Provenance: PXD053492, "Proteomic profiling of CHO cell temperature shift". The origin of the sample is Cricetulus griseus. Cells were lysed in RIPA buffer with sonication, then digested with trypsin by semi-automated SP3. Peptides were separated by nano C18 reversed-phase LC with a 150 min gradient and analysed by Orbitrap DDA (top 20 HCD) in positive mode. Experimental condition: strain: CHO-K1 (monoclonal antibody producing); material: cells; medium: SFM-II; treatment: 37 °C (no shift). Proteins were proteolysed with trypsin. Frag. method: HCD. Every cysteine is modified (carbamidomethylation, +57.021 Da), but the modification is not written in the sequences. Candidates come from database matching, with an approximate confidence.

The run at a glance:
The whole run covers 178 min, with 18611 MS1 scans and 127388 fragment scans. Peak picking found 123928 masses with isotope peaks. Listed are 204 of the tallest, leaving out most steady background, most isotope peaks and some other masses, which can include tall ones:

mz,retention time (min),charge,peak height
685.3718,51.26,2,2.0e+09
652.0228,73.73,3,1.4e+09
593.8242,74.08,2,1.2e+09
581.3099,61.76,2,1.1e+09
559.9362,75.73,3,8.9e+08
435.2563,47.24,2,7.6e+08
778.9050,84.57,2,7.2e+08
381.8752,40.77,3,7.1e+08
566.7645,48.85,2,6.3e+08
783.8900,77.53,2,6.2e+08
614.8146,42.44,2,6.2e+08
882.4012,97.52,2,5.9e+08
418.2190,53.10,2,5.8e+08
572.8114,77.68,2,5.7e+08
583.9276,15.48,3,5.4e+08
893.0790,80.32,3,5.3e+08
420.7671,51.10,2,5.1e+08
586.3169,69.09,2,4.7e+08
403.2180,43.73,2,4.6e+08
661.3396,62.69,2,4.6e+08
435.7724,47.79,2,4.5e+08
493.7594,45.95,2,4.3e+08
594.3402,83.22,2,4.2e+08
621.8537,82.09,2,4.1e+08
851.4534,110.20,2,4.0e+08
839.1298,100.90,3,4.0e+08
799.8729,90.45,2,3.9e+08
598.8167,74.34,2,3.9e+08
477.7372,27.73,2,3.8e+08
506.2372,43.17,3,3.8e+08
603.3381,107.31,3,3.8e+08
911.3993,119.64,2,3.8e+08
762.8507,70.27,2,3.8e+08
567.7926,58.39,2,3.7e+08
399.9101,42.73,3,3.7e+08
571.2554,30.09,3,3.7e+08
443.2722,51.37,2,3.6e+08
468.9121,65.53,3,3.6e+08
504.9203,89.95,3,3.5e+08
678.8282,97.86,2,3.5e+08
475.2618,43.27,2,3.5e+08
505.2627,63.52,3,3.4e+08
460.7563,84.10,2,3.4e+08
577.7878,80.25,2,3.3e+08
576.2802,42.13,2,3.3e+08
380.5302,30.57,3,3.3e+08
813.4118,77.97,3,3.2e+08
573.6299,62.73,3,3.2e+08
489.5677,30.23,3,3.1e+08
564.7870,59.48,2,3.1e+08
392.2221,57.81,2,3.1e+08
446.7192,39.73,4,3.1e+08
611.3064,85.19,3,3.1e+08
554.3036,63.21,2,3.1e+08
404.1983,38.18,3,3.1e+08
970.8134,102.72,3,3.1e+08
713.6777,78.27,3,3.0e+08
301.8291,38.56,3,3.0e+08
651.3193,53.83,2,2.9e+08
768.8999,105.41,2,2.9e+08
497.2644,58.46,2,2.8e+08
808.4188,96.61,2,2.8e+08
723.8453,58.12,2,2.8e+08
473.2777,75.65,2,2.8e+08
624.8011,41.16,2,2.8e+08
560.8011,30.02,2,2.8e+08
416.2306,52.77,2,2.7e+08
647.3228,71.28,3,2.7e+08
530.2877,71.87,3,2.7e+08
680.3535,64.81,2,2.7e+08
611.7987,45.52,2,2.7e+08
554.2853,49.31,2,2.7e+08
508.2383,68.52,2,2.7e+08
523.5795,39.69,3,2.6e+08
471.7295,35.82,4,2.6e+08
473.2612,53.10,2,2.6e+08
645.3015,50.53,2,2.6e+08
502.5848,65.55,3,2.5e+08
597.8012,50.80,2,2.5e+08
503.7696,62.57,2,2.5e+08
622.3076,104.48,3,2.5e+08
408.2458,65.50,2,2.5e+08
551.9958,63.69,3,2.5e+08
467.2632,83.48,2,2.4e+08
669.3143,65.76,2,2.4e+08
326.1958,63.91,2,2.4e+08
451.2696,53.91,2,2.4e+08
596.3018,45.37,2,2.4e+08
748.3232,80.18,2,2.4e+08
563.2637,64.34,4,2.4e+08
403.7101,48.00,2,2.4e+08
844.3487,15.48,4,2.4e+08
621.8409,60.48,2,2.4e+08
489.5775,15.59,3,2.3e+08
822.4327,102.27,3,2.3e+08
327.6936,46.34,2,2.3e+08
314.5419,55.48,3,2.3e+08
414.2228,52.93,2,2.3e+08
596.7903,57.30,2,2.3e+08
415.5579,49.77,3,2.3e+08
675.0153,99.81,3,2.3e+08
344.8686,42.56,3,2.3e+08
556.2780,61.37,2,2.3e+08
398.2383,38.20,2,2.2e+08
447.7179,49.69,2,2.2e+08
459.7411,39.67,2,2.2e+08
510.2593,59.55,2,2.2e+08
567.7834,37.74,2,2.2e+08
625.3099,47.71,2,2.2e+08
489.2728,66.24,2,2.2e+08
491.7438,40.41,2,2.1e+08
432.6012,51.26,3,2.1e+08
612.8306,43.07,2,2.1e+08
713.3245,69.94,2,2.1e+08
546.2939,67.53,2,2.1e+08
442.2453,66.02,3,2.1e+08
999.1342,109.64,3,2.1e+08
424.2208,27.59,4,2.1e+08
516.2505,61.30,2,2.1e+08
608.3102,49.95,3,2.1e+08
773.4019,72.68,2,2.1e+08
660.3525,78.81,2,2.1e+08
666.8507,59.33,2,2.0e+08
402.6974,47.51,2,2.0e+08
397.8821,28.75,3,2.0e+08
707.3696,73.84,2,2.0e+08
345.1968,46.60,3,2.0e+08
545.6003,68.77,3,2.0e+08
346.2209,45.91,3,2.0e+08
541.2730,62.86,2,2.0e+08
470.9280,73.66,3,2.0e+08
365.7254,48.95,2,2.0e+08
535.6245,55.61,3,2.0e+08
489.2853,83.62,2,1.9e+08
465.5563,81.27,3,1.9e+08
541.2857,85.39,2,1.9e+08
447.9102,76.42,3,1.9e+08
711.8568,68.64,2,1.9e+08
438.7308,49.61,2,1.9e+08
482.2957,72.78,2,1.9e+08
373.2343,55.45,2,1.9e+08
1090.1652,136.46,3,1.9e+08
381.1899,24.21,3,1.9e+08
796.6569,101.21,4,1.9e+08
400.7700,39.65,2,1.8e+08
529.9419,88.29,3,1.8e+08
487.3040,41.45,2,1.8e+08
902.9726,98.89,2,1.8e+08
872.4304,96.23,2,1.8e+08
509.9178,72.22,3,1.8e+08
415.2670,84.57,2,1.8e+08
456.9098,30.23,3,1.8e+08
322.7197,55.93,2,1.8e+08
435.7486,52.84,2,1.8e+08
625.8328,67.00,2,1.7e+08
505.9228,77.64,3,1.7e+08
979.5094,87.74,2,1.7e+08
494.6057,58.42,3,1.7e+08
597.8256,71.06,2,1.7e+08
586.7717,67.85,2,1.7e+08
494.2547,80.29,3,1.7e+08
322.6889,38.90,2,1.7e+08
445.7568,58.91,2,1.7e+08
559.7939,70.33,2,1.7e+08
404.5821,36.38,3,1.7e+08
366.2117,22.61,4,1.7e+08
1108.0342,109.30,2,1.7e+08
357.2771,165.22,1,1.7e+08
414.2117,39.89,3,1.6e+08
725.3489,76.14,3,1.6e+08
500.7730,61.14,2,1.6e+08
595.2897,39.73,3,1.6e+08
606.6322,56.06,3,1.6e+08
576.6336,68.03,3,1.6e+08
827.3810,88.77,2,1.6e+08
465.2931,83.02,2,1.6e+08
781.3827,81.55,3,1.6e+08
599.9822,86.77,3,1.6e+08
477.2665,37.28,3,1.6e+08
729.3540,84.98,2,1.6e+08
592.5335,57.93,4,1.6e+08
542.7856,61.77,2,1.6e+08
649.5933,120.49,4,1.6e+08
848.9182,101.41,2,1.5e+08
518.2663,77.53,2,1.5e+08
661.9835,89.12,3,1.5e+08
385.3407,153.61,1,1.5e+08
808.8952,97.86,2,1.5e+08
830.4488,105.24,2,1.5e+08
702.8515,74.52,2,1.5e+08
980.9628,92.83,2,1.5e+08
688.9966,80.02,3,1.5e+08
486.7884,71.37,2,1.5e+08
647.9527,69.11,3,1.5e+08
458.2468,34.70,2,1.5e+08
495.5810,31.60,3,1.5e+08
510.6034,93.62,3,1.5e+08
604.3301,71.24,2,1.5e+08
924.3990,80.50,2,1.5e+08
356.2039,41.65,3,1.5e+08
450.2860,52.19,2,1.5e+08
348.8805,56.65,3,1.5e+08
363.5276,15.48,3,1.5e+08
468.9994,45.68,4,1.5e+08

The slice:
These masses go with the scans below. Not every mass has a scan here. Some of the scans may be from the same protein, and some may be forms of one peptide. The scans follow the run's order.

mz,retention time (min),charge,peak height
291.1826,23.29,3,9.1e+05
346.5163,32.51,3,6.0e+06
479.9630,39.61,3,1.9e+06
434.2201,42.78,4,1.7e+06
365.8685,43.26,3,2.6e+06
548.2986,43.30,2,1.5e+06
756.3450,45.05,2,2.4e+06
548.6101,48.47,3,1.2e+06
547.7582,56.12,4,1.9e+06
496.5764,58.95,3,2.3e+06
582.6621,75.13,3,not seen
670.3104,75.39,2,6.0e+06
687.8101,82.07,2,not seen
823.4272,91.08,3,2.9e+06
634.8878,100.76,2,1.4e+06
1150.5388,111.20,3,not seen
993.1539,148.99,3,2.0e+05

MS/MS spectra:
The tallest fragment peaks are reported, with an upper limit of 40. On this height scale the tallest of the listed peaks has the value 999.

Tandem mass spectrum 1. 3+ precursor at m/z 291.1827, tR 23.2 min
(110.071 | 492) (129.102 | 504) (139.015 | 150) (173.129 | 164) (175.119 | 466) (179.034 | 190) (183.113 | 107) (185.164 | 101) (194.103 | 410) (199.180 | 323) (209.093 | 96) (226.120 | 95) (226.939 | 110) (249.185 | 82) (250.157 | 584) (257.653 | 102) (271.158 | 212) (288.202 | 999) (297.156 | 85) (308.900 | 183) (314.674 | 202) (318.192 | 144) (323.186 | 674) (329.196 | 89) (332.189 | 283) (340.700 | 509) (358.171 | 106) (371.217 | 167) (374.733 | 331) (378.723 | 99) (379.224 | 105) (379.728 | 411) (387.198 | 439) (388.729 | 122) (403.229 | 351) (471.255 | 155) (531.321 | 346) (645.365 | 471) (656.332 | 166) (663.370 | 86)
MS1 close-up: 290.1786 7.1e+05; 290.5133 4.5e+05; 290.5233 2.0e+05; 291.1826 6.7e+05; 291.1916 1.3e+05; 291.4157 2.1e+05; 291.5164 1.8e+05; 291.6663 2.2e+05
Best candidate: no peptide assigned

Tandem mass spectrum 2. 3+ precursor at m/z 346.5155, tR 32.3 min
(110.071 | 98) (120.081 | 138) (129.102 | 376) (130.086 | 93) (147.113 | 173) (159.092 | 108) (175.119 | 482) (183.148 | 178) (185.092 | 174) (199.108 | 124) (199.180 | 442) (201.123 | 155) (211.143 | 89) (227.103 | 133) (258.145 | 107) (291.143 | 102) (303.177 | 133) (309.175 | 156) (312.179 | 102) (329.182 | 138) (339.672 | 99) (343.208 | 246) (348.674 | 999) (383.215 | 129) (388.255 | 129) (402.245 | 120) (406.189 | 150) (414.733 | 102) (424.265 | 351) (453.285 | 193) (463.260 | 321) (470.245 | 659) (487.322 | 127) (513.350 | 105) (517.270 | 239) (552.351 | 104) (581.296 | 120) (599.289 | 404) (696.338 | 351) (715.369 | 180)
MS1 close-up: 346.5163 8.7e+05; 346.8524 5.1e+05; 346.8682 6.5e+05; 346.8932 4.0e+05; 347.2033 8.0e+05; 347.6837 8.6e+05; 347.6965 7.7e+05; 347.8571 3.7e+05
Best candidate: LLDPESAHR
Reliability: confident
Peak labels:
  110.071 Imm-H
  175.119 y1
  199.108 int(PE-28)
  199.180 a2
  227.103 int(PE)
  291.143 y5-18(2+)
  312.179 y2
  339.672 y6-18(2+)
  348.674 y6(2+)
  383.215 y3
  406.189 y7(2+)
  470.245 y4
  599.289 y5
  696.338 y6

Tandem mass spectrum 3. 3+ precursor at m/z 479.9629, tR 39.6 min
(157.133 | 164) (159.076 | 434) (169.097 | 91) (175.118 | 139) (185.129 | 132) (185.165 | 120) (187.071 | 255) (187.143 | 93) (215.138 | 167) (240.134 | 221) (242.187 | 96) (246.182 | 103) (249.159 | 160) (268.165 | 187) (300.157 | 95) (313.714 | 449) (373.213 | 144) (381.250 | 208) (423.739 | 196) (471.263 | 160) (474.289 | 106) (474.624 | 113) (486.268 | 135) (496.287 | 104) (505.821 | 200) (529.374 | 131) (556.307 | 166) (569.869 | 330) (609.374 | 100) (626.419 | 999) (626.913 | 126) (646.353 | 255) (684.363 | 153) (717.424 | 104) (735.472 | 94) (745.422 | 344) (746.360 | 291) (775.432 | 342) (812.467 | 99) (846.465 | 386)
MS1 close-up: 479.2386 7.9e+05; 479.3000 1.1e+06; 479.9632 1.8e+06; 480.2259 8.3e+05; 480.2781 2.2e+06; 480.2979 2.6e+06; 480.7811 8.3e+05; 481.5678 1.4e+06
Best candidate: DALKGAQKPAVLVK
Reliability: confident
Peak labels:
  157.133 int(AL-28)
  159.076 a2
  169.097 int(PA)
  185.129 int(AL)
  187.071 b2
  242.187 int(LK)
  246.182 y2
  268.165 int(PAV)
  300.157 b3
  313.714 y6(2+)
  381.250 int(PAVL)
  474.289 parent-17(3+)
  474.624 parent-17(3+) 13C
  505.821 y10(2+)
  529.374 y5
  556.307 b6
  569.869 y11(2+)
  626.419 y6
  684.363 b7
  812.467 b8

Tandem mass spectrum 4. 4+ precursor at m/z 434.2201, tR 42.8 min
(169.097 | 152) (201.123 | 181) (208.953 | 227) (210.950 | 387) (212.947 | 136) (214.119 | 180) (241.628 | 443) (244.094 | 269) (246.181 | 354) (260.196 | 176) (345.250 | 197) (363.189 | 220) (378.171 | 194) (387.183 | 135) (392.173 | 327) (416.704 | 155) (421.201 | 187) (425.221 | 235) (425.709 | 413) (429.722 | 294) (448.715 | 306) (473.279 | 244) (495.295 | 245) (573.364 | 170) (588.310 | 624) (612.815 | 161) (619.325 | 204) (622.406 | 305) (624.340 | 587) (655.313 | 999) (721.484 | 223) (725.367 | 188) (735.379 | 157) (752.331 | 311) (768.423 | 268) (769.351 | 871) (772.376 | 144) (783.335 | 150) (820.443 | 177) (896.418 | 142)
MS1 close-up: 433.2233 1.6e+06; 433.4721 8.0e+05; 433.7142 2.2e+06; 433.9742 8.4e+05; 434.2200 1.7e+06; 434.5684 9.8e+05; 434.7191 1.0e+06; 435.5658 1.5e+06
Best candidate: DRTHGSEIIHDLQGR
Reliability: probable
Peak labels:
  363.189 y6(2+)
  392.173 b7(2+)
  421.201 b11(3+)
  429.722 parent-18(4+)
  448.715 b8(2+)
  473.279 y4
  588.310 y5
  612.815 y11(2+)
  725.367 y6
  783.335 b7
  820.443 y7-18
  896.418 b8

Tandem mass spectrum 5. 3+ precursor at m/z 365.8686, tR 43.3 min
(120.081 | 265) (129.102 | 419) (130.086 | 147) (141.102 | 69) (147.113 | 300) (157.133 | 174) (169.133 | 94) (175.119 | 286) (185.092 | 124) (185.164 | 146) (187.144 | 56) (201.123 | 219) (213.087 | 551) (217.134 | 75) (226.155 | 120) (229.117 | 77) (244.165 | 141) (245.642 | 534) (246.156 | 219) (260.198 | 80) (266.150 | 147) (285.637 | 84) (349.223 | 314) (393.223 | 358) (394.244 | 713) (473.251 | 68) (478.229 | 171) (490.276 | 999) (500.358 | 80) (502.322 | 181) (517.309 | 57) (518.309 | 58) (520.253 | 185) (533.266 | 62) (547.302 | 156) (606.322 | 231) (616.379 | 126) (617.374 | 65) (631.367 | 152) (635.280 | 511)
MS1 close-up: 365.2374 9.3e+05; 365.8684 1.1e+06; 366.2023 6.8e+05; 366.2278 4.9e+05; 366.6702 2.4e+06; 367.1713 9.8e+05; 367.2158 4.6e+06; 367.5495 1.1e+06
Best candidate: KPPAPDPFAR
Reliability: confident
Peak labels:
  120.081 Imm-F
  175.119 y1
  185.092 int(PD-28)
  213.087 int(PD)
  226.155 b2
  245.642 y4(2+)
  246.156 y2
  266.150 int(PPA)
  393.223 y3
  394.244 b4
  473.251 y4-17
  478.229 int(PPAPD)
  490.276 y4
  606.322 b6

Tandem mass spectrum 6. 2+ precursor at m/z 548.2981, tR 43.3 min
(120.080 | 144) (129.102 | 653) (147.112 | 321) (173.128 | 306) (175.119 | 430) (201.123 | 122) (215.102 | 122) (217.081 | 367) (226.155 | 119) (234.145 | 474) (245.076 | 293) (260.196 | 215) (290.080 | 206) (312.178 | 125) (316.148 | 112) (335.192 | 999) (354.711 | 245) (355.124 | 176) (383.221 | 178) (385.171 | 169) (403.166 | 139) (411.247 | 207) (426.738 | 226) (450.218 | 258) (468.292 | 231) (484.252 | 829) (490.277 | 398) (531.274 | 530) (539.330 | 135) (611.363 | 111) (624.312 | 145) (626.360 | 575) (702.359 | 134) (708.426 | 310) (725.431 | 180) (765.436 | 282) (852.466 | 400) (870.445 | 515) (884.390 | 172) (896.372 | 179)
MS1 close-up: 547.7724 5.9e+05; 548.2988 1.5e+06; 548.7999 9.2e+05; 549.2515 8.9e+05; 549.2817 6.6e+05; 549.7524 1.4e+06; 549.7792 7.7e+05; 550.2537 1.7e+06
The same neutral mass as scan 5, in a different charge state and at about the same time. The peaks in common include that scan's b2, y1 and y4.
Best candidate: KPPAPDPFAR
Reliability: confident
Peak labels:
  120.080 Imm-F
  175.119 y1
  226.155 b2
  484.252 y9(2+)
  490.277 y4
  702.359 y6
  870.445 y8

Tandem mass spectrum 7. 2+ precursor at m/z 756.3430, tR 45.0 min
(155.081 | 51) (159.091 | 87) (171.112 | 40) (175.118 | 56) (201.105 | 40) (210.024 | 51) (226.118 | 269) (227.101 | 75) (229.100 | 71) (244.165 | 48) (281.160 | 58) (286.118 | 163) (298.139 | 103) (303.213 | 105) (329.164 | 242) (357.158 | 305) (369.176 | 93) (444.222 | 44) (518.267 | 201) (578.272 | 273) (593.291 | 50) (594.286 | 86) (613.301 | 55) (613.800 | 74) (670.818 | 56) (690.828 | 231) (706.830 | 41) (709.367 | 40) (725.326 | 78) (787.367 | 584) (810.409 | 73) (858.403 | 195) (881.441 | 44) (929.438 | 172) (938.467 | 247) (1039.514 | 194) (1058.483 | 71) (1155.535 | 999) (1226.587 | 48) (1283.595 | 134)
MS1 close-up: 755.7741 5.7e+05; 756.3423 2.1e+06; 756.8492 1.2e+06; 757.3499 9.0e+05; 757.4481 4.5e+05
Best candidate: MPGAPEAAPGDGAGASR
Reliability: confident
Peak labels:
  155.081 int(PG)
  175.118 y1
  201.105 a2
  226.118 int(PGA)
  227.101 int(PE)
  229.100 b2
  286.118 b3
  298.139 int(APE)
  329.164 a4
  357.158 b4
  369.176 int(APEA)
  444.222 y5-17
  518.267 y6
  578.272 y13(2+)
  690.828 y16(2+)
  725.326 b8
  787.367 y9
  858.403 y10
  929.438 y11
  1058.483 y12
  1155.535 y13
  1283.595 y15

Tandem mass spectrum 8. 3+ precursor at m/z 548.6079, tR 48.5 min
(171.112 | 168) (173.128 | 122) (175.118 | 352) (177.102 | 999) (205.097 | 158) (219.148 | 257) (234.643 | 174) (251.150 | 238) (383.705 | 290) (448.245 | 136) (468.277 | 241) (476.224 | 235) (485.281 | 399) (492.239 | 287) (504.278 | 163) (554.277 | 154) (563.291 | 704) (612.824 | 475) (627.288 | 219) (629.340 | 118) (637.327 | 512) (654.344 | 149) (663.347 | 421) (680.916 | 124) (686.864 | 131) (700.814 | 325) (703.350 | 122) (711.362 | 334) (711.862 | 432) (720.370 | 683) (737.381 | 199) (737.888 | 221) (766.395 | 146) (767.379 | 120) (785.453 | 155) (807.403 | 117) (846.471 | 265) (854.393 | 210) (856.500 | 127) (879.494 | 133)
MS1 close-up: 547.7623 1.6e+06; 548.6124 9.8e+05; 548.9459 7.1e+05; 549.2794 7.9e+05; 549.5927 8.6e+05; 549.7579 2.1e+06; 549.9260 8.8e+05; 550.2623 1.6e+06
Best candidate: GFNTVTEAIGADHRR
Reliability: probable
Peak labels:
  171.112 int(IG)
  175.118 y1
  177.102 a2
  205.097 b2
  234.643 y3(2+)
  448.245 y8(2+)
  468.277 y3
  563.291 y10(2+)
  612.824 y11(2+)
  654.344 y5
  663.347 y12(2+)
  711.362 y6
  711.862 y13-17(2+)
  720.370 y13(2+)

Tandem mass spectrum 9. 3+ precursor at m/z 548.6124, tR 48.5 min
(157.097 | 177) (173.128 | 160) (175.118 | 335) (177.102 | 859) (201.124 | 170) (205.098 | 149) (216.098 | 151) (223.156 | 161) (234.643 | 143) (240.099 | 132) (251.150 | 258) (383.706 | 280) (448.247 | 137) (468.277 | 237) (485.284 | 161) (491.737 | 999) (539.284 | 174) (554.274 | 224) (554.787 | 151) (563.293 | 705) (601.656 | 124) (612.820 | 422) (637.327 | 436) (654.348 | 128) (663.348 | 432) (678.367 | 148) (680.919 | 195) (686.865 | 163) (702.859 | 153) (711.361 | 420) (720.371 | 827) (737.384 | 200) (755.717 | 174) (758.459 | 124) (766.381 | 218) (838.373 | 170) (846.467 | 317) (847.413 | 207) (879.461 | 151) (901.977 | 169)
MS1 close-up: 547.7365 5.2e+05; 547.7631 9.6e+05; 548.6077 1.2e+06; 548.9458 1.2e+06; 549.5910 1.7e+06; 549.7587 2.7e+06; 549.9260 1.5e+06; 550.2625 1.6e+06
Same precursor as scan 8 and at about the same time. Shared peaks include scan 8's y3(2+), y5, y6, y8(2+), y10(2+), y11(2+), y12(2+) and y13(2+).
Best candidate: GFNTVTEAIGADHRR
Reliability: confident
Peak labels:
  173.128 int(TV-28)
  175.118 y1
  177.102 a2
  201.124 int(TV)
  205.098 b2
  216.098 int(NT)
  234.643 y3(2+)
  448.247 y8(2+)
  468.277 y3
  554.787 y10-17(2+)
  563.293 y10(2+)
  612.820 y11(2+)
  637.327 y5-17
  654.348 y5
  663.348 y12(2+)
  711.361 y6
  720.371 y13(2+)

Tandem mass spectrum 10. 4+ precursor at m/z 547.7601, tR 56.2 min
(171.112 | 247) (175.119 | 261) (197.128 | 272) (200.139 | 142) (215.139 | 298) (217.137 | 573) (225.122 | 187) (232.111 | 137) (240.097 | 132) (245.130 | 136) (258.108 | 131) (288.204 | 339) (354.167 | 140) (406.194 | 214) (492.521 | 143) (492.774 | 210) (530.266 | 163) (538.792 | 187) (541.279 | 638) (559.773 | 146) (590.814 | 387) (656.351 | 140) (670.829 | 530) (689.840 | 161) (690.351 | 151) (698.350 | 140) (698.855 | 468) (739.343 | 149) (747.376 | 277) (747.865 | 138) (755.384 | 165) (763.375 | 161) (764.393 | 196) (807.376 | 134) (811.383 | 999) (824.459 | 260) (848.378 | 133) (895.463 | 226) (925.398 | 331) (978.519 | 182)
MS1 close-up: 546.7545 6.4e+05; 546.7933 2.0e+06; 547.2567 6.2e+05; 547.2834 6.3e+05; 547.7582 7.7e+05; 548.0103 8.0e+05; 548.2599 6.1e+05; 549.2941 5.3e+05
Best candidate: ELEQYGQCVAAKPESWHR
Reliability: probable
Peak labels:
  175.119 y1
  215.139 a2
  225.122 b2-18
  354.167 b3-18
  406.194 y6(2+)
  541.279 y9(2+)
  590.814 y10(2+)
  670.829 y11(2+)
  763.375 y13(2+)
  811.383 y6
  848.378 b7

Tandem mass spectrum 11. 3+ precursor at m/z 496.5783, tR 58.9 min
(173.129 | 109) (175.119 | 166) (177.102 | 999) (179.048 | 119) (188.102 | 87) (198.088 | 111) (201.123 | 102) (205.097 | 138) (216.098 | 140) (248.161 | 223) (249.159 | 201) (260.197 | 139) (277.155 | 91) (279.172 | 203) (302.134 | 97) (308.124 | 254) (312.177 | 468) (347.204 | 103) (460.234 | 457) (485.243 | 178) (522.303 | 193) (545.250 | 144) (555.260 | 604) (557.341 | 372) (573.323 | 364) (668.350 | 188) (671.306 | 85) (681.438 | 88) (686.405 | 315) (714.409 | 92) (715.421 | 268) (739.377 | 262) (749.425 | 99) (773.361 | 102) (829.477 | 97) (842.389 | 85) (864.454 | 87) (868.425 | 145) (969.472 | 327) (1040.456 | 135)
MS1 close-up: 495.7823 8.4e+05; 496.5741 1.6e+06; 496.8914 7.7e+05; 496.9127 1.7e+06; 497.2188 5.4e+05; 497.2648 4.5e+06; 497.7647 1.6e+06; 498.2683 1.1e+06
Against scan 8, the neutral mass is about 156.09 Da lighter. Shared peaks include that scan's b2 and y1. Shifted by that mass, divided by the ion's charge: scan 8's y6 to 555.260 (y5 here), y10(2+) to 485.243 (y9(2+) here).
Best candidate: GFNTVTEAIGADHR
Reliability: confident
Peak labels:
  173.129 int(TV-28)
  175.119 y1
  177.102 a2
  188.102 int(NT-28)
  198.088 int(NT-18)
  201.123 int(TV)
  205.097 b2
  216.098 int(NT)
  302.134 int(TEA)
  312.177 y2
  485.243 y9(2+)
  555.260 y5
  668.350 y6
  739.377 y7
  868.425 y8
  969.472 y9

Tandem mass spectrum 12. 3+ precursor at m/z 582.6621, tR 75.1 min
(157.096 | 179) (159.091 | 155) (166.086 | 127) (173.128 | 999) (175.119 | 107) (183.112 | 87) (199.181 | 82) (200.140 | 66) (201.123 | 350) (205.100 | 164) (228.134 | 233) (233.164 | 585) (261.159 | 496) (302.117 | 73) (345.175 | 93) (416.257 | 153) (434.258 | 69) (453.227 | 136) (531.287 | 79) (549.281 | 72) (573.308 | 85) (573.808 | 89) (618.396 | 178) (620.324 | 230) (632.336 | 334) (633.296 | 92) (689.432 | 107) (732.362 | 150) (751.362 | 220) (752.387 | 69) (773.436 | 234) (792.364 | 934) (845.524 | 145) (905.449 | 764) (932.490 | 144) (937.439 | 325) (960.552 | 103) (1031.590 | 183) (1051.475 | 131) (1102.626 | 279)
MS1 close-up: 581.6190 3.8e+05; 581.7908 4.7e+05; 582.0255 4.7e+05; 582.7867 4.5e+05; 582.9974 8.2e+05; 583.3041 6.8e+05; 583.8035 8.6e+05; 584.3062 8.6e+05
Best candidate: TVSSLGVAADGVAPVFKK
Reliability: probable
Peak labels:
  173.128 a2
  183.112 b2-18
  201.123 b2
  228.134 int(GVA)
  345.175 int(SSLG)
  618.396 y5
  689.432 y6
  773.436 y16(2+)
  845.524 y8
  960.552 y9
  1031.590 y10
  1102.626 y11
Likely interfering peptide: FLICTDVAAR (2+, m/z 583.31): y1 175.119, b2 261.159, y5 531.287, y6 632.336, y7 792.364, y8 905.449

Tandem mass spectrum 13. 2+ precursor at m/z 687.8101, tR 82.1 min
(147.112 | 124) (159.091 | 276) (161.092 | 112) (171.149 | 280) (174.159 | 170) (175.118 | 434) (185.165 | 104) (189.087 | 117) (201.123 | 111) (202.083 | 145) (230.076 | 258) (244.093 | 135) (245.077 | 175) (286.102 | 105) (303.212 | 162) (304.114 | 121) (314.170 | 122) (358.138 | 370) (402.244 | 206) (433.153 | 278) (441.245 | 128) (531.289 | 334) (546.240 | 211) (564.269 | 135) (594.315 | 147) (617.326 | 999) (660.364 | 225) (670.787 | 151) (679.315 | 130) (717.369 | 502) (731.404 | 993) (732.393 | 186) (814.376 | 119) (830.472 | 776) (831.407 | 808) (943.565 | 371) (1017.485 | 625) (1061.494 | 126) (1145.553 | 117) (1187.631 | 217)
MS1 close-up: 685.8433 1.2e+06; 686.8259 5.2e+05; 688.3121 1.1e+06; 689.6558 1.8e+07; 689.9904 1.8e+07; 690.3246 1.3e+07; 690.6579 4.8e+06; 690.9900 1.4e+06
Best candidate: NDQWNWENIR
Reliability: confident
Peak labels:
  159.091 Imm-W
  175.118 y1
  202.083 a2
  230.076 b2
  358.138 b3
  402.244 y3
  531.289 y4
  564.269 y8-18(2+)
  717.369 y5
  814.376 y6-17
  831.407 y6
  1017.485 y7
  1145.553 y8

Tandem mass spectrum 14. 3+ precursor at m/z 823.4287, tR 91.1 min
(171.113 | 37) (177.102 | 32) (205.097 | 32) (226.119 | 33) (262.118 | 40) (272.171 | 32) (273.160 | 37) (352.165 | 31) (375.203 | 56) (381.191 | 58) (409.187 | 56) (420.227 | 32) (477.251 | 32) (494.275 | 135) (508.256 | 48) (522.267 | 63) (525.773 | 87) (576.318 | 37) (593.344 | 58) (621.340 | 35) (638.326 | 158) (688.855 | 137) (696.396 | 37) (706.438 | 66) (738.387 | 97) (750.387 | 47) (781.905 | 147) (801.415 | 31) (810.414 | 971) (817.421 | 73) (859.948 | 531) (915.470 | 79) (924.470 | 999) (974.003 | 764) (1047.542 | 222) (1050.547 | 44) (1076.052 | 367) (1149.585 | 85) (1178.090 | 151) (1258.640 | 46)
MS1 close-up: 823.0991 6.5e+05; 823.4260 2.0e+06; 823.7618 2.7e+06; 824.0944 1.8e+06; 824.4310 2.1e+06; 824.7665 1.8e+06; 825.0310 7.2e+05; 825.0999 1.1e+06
Best candidate: LGFGFVEVGSVTPQPQEGNPRPR
Reliability: confident
Peak labels:
  171.113 b2
  177.102 int(GF-28)
  205.097 int(GF)
  226.119 int(PQ)
  262.118 int(GFG)
  272.171 y2
  352.165 int(FGF)
  375.203 b4
  409.187 int(GFGF)
  477.251 y8(2+)
  494.275 a5
  522.267 b5
  525.773 y9(2+)
  593.344 a6
  621.340 b6
  638.326 y11(2+)
  688.855 y12(2+)
  696.396 y6
  738.387 y13(2+)
  750.387 b7
  781.905 y14(2+)
  801.415 y15-18(2+)
  810.414 y15(2+)
  817.421 parent-18(3+)
  859.948 y16(2+)
  915.470 y17-18(2+)
  924.470 y17(2+)
  974.003 y18(2+)
  1047.542 y19(2+)
  1050.547 y9
  1076.052 y20(2+)
  1149.585 y21(2+)
  1178.090 y22(2+)
  1258.640 y11-17

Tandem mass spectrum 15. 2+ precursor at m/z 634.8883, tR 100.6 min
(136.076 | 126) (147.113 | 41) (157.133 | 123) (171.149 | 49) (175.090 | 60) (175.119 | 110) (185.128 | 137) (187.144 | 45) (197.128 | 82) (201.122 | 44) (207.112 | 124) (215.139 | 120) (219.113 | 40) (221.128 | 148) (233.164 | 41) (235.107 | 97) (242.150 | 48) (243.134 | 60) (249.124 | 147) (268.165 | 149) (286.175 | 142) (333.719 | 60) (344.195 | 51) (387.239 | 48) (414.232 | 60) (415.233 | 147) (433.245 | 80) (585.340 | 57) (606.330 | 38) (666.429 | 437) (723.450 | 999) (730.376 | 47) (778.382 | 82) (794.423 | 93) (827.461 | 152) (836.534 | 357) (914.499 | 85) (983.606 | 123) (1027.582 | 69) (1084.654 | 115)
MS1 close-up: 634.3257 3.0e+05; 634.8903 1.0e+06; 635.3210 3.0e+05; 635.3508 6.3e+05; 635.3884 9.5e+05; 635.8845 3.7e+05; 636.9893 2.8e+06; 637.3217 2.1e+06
Best candidate: ALTFLGPPVVVR
Reliability: confident
Peak labels:
  157.133 a2
  175.119 y1
  185.128 b2
  187.144 int(LT-28)
  197.128 int(PV)
  215.139 int(LT)
  221.128 int(TF-28)
  249.124 int(TF)
  268.165 b3-18
  286.175 b3
  333.719 y6(2+)
  415.233 b4-18
  433.245 b4
  585.340 b6-18
  666.429 y6
  723.450 y7
  836.534 y8
  983.606 y9
  1084.654 y10

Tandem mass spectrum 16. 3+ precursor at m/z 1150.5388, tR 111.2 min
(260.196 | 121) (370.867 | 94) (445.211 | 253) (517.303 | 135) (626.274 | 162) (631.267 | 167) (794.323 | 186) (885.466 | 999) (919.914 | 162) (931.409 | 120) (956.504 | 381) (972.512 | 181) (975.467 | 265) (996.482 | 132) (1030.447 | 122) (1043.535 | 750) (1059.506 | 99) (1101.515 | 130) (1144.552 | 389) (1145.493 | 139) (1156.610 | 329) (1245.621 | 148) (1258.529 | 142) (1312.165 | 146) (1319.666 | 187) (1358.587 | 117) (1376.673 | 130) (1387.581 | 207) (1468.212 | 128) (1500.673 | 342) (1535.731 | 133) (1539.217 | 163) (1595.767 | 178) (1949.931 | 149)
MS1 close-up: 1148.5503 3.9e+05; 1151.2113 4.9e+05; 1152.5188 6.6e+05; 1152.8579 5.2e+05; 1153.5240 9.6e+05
Best candidate: QEAESQEEVDLELPSTESEYLSAPEAAAGEIK
Reliability: probable
Peak labels:
  260.196 y2
  517.303 y5
  885.466 y9
  956.504 y10
  975.467 y19(2+)
  1030.447 b9
  1043.535 y11
  1156.610 y12
  1258.529 b11
  1319.666 y13
  1387.581 b12
  1500.673 b13
  1535.731 y15
  1949.931 y19

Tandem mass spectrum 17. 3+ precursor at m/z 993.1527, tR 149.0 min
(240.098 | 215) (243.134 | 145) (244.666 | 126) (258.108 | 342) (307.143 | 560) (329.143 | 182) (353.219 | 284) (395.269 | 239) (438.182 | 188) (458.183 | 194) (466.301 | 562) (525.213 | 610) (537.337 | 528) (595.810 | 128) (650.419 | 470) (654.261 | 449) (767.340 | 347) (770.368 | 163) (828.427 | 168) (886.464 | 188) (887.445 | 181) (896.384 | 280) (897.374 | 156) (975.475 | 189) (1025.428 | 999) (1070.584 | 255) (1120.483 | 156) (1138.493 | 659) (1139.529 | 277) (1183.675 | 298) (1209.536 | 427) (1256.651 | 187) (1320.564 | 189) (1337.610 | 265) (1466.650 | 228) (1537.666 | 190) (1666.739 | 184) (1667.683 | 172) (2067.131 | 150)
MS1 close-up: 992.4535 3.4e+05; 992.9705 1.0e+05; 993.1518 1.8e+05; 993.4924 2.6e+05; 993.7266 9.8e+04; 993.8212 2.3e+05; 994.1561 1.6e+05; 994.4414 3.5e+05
Best candidate: LAPLAAIYQEIQEAEQAIEELESMCK
Reliability: confident
Peak labels:
  240.098 int(QE-18)
  243.134 int(EI)
  258.108 int(QE)
  307.143 y2
  329.143 int(QEA)
  353.219 int(APLA)
  395.269 b4
  438.182 y3
  458.183 int(QEAE)
  466.301 b5
  525.213 y4
  537.337 b6
  650.419 b7
  654.261 y5
  767.340 y6
  896.384 y7
  1025.428 y8
  1070.584 b10
  1120.483 y9-18
  1138.493 y9
  1183.675 b11
  1209.536 y10
  1320.564 y11-17
  1337.610 y11
  1466.650 y12
  1537.666 y13
  1666.739 y14

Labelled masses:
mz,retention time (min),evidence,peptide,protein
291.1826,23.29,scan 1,unlabelled,-
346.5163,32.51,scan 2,LLDPESAHR,Dhodh
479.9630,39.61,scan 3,DALKGAQKPAVLVK,Dhodh
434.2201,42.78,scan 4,DRTHGSEIIHDLQGR,Rock2
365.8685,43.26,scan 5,KPPAPDPFAR,Rock2
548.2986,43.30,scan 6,KPPAPDPFAR,Rock2
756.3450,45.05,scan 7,MPGAPEAAPGDGAGASR,Rock2
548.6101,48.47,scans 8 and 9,GFNTVTEAIGADHRR,Dhodh
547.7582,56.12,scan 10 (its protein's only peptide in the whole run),ELEQYGQCVAAKPESWHR,Chchd5 (rests on one peptide)
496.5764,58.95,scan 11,GFNTVTEAIGADHR,Dhodh
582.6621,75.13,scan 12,TVSSLGVAADGVAPVFKK,a variant or close relative of WW domain-binding protein 4 (A0A061IJV5)
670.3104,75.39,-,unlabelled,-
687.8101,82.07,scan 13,NDQWNWENIR,Rock2
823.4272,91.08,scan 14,LGFGFVEVGSVTPQPQEGNPRPR,Dhodh
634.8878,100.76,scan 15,ALTFLGPPVVVR,Dhodh
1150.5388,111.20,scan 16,QEAESQEEVDLELPSTESEYLSAPEAAAGEIK,WW domain-binding protein 4 (A0A061IJV5)
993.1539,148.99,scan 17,LAPLAAIYQEIQEAEQAIEELESMCK,WW domain-binding protein 4 (A0A061IJV5)

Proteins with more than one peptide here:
- Scans 2, 3, 8, 9, 11, 14 and 15: 6 peptides of Dihydroorotate dehydrogenase (quinone), mitochondrial (Dhodh, G3HAH3). These scans cover residues 48-56, 110-132, 241-254, 357-368 and 381-395 of its 395 residues.
- Scans 4, 5, 6, 7 and 13: 4 peptides of Rho-associated protein kinase (Rock2, A0A8C2MBP2). These scans cover residues 10-26, 356-365, 633-647 and 1351-1360 of its 1388 residues.
- Scans 12, 16 and 17: 3 peptides of WW domain-binding protein 4 (H671_1g3622, A0A061IJV5) or of its close relatives.